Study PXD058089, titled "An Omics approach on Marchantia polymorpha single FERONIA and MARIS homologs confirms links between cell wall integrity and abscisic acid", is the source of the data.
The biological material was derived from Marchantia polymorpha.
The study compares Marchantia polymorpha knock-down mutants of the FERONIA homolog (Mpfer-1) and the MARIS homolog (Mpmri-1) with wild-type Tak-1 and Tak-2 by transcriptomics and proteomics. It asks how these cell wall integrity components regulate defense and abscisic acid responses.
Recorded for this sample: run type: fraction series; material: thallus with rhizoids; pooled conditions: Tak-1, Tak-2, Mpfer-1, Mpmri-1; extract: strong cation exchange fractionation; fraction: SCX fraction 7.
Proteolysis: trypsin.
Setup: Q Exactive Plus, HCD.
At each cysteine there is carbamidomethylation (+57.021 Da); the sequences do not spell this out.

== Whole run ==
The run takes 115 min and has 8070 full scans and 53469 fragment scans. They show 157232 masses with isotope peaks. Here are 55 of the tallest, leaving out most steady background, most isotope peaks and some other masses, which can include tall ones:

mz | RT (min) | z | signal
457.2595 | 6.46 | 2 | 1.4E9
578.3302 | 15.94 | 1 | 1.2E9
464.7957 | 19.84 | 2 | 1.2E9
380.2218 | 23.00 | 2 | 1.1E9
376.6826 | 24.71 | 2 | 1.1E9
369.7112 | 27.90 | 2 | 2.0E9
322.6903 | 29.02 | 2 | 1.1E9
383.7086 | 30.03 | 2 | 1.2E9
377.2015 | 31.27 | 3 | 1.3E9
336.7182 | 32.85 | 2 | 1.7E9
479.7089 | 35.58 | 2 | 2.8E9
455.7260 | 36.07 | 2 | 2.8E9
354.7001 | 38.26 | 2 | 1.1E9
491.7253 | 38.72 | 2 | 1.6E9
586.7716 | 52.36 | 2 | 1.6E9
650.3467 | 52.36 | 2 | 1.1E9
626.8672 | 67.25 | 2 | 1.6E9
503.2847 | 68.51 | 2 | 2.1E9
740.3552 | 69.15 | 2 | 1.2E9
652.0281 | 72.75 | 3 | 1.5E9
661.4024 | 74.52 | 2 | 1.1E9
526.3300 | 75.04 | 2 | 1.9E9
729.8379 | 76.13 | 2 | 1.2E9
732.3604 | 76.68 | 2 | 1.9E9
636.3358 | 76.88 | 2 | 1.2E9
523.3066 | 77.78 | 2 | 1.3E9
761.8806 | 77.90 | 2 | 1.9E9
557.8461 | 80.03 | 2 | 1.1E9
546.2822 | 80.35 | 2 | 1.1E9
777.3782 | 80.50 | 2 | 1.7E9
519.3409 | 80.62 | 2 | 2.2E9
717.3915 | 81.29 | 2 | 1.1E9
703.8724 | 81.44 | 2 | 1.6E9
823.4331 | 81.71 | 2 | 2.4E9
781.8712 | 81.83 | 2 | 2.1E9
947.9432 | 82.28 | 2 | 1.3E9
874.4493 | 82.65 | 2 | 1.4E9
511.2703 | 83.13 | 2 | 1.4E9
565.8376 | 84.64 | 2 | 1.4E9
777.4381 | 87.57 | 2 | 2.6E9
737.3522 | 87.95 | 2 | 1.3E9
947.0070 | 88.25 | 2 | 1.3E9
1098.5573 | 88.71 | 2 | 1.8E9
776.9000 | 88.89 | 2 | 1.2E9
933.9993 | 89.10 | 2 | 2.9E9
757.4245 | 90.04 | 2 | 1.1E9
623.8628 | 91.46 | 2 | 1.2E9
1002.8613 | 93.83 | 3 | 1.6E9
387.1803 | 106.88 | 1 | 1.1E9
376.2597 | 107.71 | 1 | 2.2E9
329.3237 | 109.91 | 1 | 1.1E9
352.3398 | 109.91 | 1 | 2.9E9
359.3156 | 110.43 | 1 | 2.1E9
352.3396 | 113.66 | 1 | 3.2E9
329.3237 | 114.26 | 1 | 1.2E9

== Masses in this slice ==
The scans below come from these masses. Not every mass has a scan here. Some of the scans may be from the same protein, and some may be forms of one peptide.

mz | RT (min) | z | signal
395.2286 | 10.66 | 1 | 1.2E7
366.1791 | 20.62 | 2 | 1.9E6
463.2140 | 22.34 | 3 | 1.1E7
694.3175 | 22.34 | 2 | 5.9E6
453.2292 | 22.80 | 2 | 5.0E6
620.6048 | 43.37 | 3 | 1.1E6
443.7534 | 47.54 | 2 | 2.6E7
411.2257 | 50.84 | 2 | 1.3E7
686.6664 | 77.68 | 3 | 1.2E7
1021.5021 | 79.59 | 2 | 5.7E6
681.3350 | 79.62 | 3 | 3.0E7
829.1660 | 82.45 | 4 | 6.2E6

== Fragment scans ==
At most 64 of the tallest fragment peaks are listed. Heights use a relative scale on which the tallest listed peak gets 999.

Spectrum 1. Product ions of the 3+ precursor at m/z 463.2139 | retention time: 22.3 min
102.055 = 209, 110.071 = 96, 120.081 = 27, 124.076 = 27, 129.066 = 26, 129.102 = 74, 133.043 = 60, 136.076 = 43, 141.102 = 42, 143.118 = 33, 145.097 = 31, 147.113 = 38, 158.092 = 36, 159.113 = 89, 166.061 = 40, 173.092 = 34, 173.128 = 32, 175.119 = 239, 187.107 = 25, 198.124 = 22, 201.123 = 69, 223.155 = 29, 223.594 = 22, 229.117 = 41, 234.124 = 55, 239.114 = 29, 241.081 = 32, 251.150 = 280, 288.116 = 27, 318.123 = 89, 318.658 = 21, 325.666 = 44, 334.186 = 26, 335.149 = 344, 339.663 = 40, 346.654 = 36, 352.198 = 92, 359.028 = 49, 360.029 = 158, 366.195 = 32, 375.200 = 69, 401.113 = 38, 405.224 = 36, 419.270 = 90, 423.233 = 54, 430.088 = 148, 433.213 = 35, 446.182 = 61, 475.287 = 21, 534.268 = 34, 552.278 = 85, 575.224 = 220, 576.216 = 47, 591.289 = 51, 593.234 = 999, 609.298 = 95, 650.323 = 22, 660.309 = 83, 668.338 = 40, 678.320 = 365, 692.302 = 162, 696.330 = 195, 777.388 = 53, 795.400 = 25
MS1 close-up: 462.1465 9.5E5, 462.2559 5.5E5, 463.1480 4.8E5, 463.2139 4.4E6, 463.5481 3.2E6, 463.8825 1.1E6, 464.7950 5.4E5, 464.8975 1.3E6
Top candidate: LHTAEGSVEECR
Probability correct: 99%
Source protein: Dienelactone hydrolase domain-containing protein (AXG93_59s1190, A0A176W2I1)
Fragment matches:
  593.234 y4
  678.320 b7-18
  335.149 y2
  251.150 b2
  175.119 y1
  575.224 y4-18
  102.055 imm E
  696.330 b7
  692.302 y5
  110.071 imm H
  609.298 b6
  352.198 b3
  318.123 y2-17
  159.113 int. SV-28
  552.278 b5
  201.123 int. VE-28
  446.182 y3-18
  133.043 imm C(cam)
  423.233 b4
  777.388 b8-18
  591.289 b6-18
  229.117 int. VE
  339.663 b7-18^2
  668.338 a7
  158.092 y1-17
  405.224 b4-18
  346.654 y5^2
  173.092 int. TA
  534.268 b5-18
  145.097 int. TA-28
  223.155 a2
  239.114 int. HT
  288.116 y4-18^2
  334.186 b3-18
  187.107 int. SV
  795.400 b8
  223.594 y3-18^2

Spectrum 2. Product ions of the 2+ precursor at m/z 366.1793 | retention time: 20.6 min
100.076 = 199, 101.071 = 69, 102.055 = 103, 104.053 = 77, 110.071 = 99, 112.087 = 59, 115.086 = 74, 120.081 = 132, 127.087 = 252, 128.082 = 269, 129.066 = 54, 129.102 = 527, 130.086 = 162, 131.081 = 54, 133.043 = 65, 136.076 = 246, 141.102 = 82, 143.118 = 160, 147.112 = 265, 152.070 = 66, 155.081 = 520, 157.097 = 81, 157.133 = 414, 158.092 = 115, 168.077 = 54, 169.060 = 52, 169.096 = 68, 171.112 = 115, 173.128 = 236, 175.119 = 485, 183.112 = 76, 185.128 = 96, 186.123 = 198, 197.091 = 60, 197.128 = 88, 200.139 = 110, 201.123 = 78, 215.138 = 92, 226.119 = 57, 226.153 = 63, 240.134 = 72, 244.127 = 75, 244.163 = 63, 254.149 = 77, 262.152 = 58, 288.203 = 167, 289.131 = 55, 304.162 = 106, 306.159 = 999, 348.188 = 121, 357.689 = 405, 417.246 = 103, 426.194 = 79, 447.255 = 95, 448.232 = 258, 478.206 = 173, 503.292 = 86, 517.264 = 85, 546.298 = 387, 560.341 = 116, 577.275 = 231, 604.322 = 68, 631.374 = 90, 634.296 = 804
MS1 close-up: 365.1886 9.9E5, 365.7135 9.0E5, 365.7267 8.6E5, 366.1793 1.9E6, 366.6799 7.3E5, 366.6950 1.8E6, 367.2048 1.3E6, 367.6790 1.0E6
Top candidate: PGVGDMR
Probability correct: 95%
Source protein: Dienelactone hydrolase domain-containing protein (AXG93_59s1190, A0A176W2I1)
Fragment matches:
  306.159 y2
  634.296 y6
  155.081 b2
  175.119 y1
  127.087 a2
  577.275 y5
  478.206 y4
  158.092 y1-17
  426.194 b5
  254.149 b3
  104.053 imm M
  226.153 a3
  112.087 imm R-17
  289.131 y2-17

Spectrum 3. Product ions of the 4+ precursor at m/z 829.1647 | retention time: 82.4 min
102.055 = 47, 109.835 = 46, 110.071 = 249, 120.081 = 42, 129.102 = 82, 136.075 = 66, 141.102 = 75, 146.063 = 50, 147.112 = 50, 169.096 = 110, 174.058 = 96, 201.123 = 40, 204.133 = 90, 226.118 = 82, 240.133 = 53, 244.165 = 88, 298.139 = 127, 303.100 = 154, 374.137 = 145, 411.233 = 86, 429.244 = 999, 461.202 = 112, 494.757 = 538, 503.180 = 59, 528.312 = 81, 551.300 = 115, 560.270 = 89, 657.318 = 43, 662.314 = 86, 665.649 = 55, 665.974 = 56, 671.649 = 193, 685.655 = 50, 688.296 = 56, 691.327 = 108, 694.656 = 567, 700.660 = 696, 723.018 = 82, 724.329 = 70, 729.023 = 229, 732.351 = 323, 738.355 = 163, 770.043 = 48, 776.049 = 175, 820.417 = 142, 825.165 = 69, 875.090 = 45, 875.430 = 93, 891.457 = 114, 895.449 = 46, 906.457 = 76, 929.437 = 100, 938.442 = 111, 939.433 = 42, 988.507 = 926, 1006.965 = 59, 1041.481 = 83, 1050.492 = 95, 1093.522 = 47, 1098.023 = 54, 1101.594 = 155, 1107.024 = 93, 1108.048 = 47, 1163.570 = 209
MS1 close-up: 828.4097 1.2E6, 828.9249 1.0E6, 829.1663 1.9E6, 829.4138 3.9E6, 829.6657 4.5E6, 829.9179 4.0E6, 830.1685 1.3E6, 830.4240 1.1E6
Top candidate: (+42.01)-MEAEKGPGPEELHVEVTHSILPAEYVPQGK
Probability correct: 99%
Source protein: Dienelactone hydrolase domain-containing protein (AXG93_59s1190, A0A176W2I1)
Fragment matches:
  429.244 y4
  988.507 y9
  700.660 b19^3
  494.757 y9^2
  110.071 imm H
  1163.570 b21^2
  671.649 b18^3
  776.049 b21^3
  738.355 b20^3
  1101.594 y10
  303.100 b2
  374.137 b3
  820.417 y7
  298.139 int. PAE
  551.300 y10^2
  891.457 y8
  461.202 int. PAEY
  938.442 b17^2
  169.096 int. PA
  174.058 b1
  1050.492 b19^2
  1107.024 b20^2
  875.430 b24^3+i
  204.133 y2
  560.270 int. PAEYV
  411.233 y4-18
  1041.481 b19-18^2
  129.102 y1-18
  226.118 int. PQ
  528.312 y5
  141.102 int. PA-28
  724.329 b13^2
  136.075 imm Y
  503.180 b4
  1006.965 b18^2
  688.296 b6
  1098.023 b20-18^2
  146.063 a1
  147.112 y1
  102.055 imm E
  875.090 b24^3
  657.318 int. PAEYVP
  201.123 int. VT

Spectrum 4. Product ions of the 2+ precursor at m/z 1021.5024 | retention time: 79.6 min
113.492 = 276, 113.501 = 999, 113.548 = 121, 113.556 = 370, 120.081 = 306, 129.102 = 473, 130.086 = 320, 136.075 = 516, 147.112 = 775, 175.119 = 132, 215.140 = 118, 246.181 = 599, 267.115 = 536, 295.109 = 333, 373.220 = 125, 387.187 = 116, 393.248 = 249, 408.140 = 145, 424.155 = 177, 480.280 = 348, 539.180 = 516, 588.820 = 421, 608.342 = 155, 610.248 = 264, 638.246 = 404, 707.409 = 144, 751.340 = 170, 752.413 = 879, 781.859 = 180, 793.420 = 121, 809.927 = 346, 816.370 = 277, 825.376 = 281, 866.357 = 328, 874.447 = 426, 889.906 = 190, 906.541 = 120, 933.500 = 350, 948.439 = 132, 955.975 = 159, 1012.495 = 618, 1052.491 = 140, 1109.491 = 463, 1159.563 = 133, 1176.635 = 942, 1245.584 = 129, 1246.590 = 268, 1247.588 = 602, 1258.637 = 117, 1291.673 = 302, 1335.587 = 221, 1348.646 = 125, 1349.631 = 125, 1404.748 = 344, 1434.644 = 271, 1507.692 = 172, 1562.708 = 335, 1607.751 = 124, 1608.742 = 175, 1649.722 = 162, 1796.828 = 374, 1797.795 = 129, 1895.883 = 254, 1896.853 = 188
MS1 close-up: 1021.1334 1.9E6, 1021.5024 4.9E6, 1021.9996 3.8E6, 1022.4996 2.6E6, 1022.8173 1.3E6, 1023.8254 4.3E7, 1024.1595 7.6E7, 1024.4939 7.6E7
Top candidate: MYEDVLDSRPEVQSFVK
Probability correct: 99%
Source protein: Dienelactone hydrolase domain-containing protein (AXG93_59s1190, A0A176W2I1)
Fragment matches:
  1176.635 y10
  752.413 y13^2
  147.112 y1
  1012.495 prec-18^2
  246.181 y2
  267.115 a2
  136.075 imm Y
  539.180 b4
  129.102 y1-18
  1109.491 b9
  874.447 y15^2
  588.820 y10^2
  638.246 b5
  1796.828 b15
  933.500 y8
  480.280 y4
  809.927 y14^2
  1404.748 y12
  1562.708 b13
  295.109 b2
  866.357 b7
  130.086 y1-17
  120.081 imm F
  1291.673 y11
  825.376 b14^2
  816.370 b14-18^2
  1434.644 b12
  1895.883 b16
  393.248 y3
  1335.587 b11
  889.906 b15-18^2
  781.859 b13^2
  424.155 b3
  751.340 b6
  955.975 y16^2
  608.342 y5
  408.140 int. YED
  707.409 y6
  948.439 b16^2

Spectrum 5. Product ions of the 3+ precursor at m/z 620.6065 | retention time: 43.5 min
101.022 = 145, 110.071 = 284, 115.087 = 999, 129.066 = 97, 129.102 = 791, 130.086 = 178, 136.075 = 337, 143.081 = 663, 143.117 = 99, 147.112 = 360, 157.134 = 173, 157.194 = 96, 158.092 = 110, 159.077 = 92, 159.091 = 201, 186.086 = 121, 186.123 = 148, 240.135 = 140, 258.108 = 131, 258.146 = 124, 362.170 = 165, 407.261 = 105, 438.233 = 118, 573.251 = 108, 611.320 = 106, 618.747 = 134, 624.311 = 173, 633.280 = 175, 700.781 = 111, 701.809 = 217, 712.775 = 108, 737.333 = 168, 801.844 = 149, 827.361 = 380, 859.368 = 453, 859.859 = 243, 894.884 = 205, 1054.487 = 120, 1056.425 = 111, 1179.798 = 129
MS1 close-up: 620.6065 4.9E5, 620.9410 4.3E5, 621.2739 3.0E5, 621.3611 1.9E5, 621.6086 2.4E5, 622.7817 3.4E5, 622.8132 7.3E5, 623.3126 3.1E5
Top candidate: AADEAHHDM(+15.99)LEWYQK
Probability correct: 99%
Source protein: Dienelactone hydrolase domain-containing protein (AXG93_59s1190, A0A176W2I1)
Fragment matches:
  115.087 a2
  129.102 y1-18
  143.081 b2
  859.368 y13^2
  827.361 y13-64^2
  147.112 y1
  136.075 imm Y
  110.071 imm H
  701.809 y10^2
  894.884 y14^2
  159.091 imm W
  130.086 y1-17
  633.280 y9^2
  624.311 y4
  737.333 y11^2
  801.844 y12^2
  618.747 b11^2
  258.108 b3
  258.146 y2-17
  438.233 y3

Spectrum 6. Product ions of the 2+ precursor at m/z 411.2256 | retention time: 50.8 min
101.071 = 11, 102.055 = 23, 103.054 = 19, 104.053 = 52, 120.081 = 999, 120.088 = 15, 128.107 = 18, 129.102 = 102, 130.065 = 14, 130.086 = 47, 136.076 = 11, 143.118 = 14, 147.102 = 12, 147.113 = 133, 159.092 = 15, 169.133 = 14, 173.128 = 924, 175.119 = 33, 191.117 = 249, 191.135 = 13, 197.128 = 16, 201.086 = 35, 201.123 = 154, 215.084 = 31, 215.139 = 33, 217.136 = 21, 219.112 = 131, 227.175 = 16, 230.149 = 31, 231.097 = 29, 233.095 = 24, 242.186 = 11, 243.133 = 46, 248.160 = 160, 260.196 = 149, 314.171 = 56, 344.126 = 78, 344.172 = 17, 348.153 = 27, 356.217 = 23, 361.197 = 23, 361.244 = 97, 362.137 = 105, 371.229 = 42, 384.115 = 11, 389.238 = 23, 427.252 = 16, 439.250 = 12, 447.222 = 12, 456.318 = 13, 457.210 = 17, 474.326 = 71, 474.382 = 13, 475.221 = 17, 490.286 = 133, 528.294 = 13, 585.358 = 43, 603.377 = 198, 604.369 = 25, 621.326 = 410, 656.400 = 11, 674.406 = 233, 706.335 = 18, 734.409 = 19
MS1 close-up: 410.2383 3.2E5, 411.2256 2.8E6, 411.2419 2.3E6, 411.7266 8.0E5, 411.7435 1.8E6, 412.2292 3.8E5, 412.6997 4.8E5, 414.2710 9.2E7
Top candidate: SLMTELK
Probability correct: 99%
Source protein: Dienelactone hydrolase domain-containing protein (AXG93_59s1190, A0A176W2I1)
Fragment matches:
  173.128 a2
  621.326 y5
  201.123 b2
  260.196 y2
  147.113 y1
  490.286 y4
  362.137 int. MTE
  129.102 y1-18
  344.126 int. MTE-18
  104.053 imm M
  130.086 y1-17
  371.229 y3-18
  102.055 imm E
  389.238 y3
  734.409 y6
  475.221 int. LMTE
  242.186 y2-18
Further peaks fit a co-eluting peptide: FAEILTK, charge 2, m/z 411.24; its peaks: b2 219.112, y2 248.160, b3 348.153, y3 361.244, y4 474.326, y6 674.406

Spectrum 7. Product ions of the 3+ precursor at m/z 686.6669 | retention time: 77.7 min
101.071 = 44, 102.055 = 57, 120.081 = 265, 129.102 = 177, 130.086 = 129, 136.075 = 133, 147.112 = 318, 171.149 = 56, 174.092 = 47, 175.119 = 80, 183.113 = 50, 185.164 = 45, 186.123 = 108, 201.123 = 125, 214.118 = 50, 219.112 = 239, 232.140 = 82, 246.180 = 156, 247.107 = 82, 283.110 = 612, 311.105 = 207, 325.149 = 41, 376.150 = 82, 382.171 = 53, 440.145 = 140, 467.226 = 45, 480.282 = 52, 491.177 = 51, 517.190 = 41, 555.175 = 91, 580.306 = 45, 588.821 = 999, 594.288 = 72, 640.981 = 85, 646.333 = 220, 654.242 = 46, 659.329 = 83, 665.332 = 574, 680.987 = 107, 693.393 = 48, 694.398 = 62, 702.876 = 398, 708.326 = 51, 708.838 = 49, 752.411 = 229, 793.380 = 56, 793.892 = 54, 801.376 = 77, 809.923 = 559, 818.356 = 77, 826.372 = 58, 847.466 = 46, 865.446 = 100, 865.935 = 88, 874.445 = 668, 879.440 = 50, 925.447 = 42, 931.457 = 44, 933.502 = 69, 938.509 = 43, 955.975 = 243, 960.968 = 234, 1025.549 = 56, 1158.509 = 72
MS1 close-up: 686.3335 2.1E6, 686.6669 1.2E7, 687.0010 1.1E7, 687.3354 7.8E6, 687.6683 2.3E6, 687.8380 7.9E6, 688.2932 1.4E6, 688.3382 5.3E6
Against scan 4, the neutral mass is about 15.99 Da heavier. The peaks in common include scan 4's y2, y4, y8, y10^2, y13^2, y14^2, y15^2 and y16^2. Moved by the same mass: scan 4's b2 to 311.105, b3 to 440.145, b4 to 555.175, b5 to 654.242.
Top candidate: M(+15.99)YEDVLDSRPEVQSFVK
Probability correct: 99%
Source protein: Dienelactone hydrolase domain-containing protein (AXG93_59s1190, A0A176W2I1)
Fragment matches:
  588.821 y10^2
  874.445 y15^2
  283.110 a2
  665.332 prec-64^3
  809.923 y14^2
  702.876 y12^2
  147.112 y1
  120.081 imm F
  955.975 y16^2
  752.411 y13^2
  646.333 y11^2
  311.105 b2
  129.102 y1-18
  246.180 y2
  440.145 b3
  136.075 imm Y
  130.086 y1-17
  680.987 prec-17^3
  865.446 y15-18^2
  555.175 b4
  865.935 y15-17^2
  247.107 b2-64
  376.150 b3-64
  818.356 b7-64
  933.502 y8
  102.055 imm E
  480.282 y4
  491.177 b4-64
  654.242 b5
  580.306 y10-17^2
  101.071 imm Q

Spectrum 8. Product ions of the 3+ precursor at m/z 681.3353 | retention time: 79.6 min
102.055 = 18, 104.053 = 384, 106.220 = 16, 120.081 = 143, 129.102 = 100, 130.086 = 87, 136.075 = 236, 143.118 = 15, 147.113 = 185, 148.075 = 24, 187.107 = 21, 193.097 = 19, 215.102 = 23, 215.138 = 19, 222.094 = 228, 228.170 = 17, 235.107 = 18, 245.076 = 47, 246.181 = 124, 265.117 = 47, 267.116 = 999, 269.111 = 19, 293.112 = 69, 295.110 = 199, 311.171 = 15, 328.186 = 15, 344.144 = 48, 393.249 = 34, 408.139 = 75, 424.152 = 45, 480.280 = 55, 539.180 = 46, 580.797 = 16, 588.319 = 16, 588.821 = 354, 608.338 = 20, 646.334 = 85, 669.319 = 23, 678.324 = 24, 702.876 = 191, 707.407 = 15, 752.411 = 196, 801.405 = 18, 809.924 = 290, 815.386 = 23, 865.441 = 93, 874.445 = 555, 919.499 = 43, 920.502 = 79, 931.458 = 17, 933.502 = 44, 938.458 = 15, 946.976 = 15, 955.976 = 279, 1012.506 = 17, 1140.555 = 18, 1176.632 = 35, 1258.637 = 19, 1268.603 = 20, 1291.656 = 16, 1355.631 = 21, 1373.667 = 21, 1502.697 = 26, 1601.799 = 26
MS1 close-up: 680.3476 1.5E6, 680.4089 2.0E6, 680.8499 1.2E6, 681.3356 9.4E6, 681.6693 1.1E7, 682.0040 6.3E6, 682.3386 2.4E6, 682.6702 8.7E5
The same neutral mass as scan 4, at another charge and at about the same time. Recurring here: scan 4's y8, y10, y10^2, y11, y13^2, y14^2, y15^2 and y16^2.
Top candidate: MYEDVLDSRPEVQSFVK
Probability correct: 99%
Source protein: Dienelactone hydrolase domain-containing protein (AXG93_59s1190, A0A176W2I1)
Fragment matches:
  267.116 a2
  874.445 y15^2
  104.053 imm M
  588.821 y10^2
  809.924 y14^2
  955.976 y16^2
  136.075 imm Y
  295.110 b2
  752.411 y13^2
  702.876 y12^2
  147.113 y1
  120.081 imm F
  246.181 y2
  129.102 y1-18
  865.441 y15-18^2
  130.086 y1-17
  646.334 y11^2
  408.139 int. YED
  293.112 int. YE
  480.280 y4
  344.144 int. EDV
  265.117 int. YE-28
  245.076 int. ED
  539.180 b4
  424.152 b3
  933.502 y8
  1176.632 y10
  393.249 y3
  1601.799 y14-17
  215.102 int. DV
  187.107 int. DV-28
  608.338 y5
  801.405 y14-17^2
  102.055 imm E
  235.107 int. SF
  228.170 y2-18
  1291.656 y11
  328.186 int. DVL
  707.407 y6
  946.976 y16-18^2

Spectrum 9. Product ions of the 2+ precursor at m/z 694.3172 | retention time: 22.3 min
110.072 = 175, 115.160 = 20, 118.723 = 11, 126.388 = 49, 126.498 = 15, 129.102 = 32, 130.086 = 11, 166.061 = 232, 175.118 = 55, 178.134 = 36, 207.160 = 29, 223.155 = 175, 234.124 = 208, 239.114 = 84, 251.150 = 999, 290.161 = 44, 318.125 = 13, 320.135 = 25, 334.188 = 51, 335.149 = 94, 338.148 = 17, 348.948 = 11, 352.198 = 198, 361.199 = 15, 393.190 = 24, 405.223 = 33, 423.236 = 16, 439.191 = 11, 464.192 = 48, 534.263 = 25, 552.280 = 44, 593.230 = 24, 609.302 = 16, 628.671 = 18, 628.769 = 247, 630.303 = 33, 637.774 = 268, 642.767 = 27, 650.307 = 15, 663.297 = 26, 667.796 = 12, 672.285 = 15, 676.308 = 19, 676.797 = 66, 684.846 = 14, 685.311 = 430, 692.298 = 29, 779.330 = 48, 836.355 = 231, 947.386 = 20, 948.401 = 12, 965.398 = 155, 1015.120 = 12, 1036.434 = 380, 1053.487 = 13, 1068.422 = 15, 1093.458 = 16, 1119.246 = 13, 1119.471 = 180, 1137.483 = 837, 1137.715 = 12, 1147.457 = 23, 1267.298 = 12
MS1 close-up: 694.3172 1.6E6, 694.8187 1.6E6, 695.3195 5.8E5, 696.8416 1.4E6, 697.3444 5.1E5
The same neutral mass as scan 1, at another charge and at about the same time. The peaks in common include scan 1's b3, b4, b5, b6, y1, y2, y4 and y5.
Top candidate: LHTAEGSVEECR
Probability correct: 99%
Source protein: Dienelactone hydrolase domain-containing protein (AXG93_59s1190, A0A176W2I1)
Fragment matches:
  251.150 b2
  1137.483 y10
  685.311 prec-18^2
  1036.434 y9
  637.774 y11^2
  628.769 y11-18^2
  836.355 y7
  352.198 b3
  1119.471 y10-18
  110.072 imm H
  223.155 a2
  965.398 y8
  335.149 y2
  239.114 int. HT
  175.118 y1
  334.188 b3-18
  779.330 y6
  464.192 y3
  552.280 b5
  405.223 b4-18
  692.298 y5
  534.263 b5-18
  593.230 y4
  947.386 y8-18
  609.302 b6
  423.236 b4
  1053.487 b10
  318.125 y2-17
  439.191 int. HTAE

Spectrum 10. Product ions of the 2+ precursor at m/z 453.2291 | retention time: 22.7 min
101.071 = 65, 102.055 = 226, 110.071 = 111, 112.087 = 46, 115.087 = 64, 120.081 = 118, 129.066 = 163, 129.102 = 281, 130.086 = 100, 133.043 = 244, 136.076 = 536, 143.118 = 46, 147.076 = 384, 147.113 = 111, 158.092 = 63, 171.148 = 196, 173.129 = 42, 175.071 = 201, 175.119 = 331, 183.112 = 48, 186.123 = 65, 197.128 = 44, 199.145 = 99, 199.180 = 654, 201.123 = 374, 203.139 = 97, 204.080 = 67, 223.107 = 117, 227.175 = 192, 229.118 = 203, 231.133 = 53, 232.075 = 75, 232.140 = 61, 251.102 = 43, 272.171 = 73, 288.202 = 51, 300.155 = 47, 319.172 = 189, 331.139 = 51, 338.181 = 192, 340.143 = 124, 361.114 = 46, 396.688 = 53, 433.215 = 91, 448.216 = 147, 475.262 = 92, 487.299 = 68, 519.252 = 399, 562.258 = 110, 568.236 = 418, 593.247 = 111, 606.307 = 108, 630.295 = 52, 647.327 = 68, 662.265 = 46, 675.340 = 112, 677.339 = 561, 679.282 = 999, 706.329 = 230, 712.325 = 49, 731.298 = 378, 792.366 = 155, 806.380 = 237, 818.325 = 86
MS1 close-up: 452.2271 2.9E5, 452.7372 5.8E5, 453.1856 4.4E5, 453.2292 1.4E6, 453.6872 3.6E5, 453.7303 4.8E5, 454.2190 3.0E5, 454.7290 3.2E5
Top candidate: LLCAESGR
Probability correct: 90%
Fragment matches:
  679.282 y6
  199.180 a2
  519.252 y5
  175.119 y1
  133.043 imm C(cam)
  102.055 imm E
  227.175 b2
  319.172 y3
  792.366 y7
  448.216 y4
  340.143 y6^2
  158.092 y1-17
  232.140 y2
  396.688 y7^2
  331.139 y6-18^2
  112.087 imm R-17
Further peaks fit a co-eluting peptide: VEAMNSVR, charge 2, m/z 453.23; its peaks: b2 229.118, b3 300.155, y4 475.262, y5 606.307, y6 677.339, y7 806.380

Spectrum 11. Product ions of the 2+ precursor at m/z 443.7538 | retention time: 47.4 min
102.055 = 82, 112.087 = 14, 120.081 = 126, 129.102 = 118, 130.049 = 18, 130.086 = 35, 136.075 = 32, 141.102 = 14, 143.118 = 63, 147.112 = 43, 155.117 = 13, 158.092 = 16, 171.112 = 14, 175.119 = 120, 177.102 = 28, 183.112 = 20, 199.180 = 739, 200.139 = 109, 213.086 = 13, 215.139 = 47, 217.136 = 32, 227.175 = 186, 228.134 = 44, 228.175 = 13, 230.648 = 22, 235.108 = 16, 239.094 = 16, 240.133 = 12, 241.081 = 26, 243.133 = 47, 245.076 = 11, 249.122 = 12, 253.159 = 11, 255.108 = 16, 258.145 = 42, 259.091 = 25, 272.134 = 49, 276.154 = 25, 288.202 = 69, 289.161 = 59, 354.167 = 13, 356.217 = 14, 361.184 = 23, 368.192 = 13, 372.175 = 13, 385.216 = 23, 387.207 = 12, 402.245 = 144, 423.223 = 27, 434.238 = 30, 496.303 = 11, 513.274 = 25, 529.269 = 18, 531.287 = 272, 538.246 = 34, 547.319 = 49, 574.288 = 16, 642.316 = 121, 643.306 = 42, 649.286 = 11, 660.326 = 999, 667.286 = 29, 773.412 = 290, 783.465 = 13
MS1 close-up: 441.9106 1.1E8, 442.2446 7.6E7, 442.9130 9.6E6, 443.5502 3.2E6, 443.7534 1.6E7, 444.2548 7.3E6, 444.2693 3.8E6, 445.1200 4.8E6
Top candidate: LLEELNR
Probability correct: 50%
Also possible: IIEELNR - 50%
I/L variants: identical fragment masses.
Source protein: LOB domain-containing protein (Mp_1g14500, A0AAF6AQ53)
Fragment matches, assuming the first:
  660.326 y5
  199.180 a2
  773.412 y6
  531.287 y4
  227.175 b2
  402.245 y3
  642.316 y5-18
  175.119 y1
  200.139 int. LN-28
  102.055 imm E
  289.161 y2
  272.134 y2-17
  215.139 int. LE-28
  243.133 int. LE
  228.134 int. LN
  643.306 y5-17
  241.081 int. EE-18
  513.274 y4-18
  259.091 int. EE
  385.216 y3-17
  158.092 y1-17
  112.087 imm R-17
  356.217 b3
  354.167 int. LEE-18
  372.175 int. LEE
  387.207 y6^2

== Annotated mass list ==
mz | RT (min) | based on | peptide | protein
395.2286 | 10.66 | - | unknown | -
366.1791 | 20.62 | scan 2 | PGVGDMR | Dienelactone hydrolase domain-containing protein (A0A176W2I1)
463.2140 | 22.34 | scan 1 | LHTAEGSVEECR | Dienelactone hydrolase domain-containing protein (A0A176W2I1)
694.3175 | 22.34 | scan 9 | LHTAEGSVEECR | Dienelactone hydrolase domain-containing protein (A0A176W2I1)
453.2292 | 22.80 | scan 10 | LLCAESGR | -
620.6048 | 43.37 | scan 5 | AADEAHHDM(+15.99)LEWYQK | Dienelactone hydrolase domain-containing protein (A0A176W2I1)
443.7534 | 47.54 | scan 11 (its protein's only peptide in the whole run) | LLEELNR (I or L uncertain) | LOB domain-containing protein (A0AAF6AQ53) (rests on one peptide)
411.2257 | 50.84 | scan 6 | SLMTELK | Dienelactone hydrolase domain-containing protein (A0A176W2I1)
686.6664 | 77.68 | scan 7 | M(+15.99)YEDVLDSRPEVQSFVK | Dienelactone hydrolase domain-containing protein (A0A176W2I1)
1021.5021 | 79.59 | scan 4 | MYEDVLDSRPEVQSFVK | Dienelactone hydrolase domain-containing protein (A0A176W2I1)
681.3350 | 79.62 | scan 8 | MYEDVLDSRPEVQSFVK | Dienelactone hydrolase domain-containing protein (A0A176W2I1)
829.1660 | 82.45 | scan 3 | (+42.01)-MEAEKGPGPEELHVEVTHSILPAEYVPQGK | Dienelactone hydrolase domain-containing protein (A0A176W2I1)

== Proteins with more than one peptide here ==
- Scans 1, 2, 3, 4, 5, 6, 7, 8 and 9: 6 peptides of Dienelactone hydrolase domain-containing protein (AXG93_59s1190, A0A176W2I1). These scans cover residues 1-30, 94-100, 111-129, 198-214 and 236-250 of its 268 residues.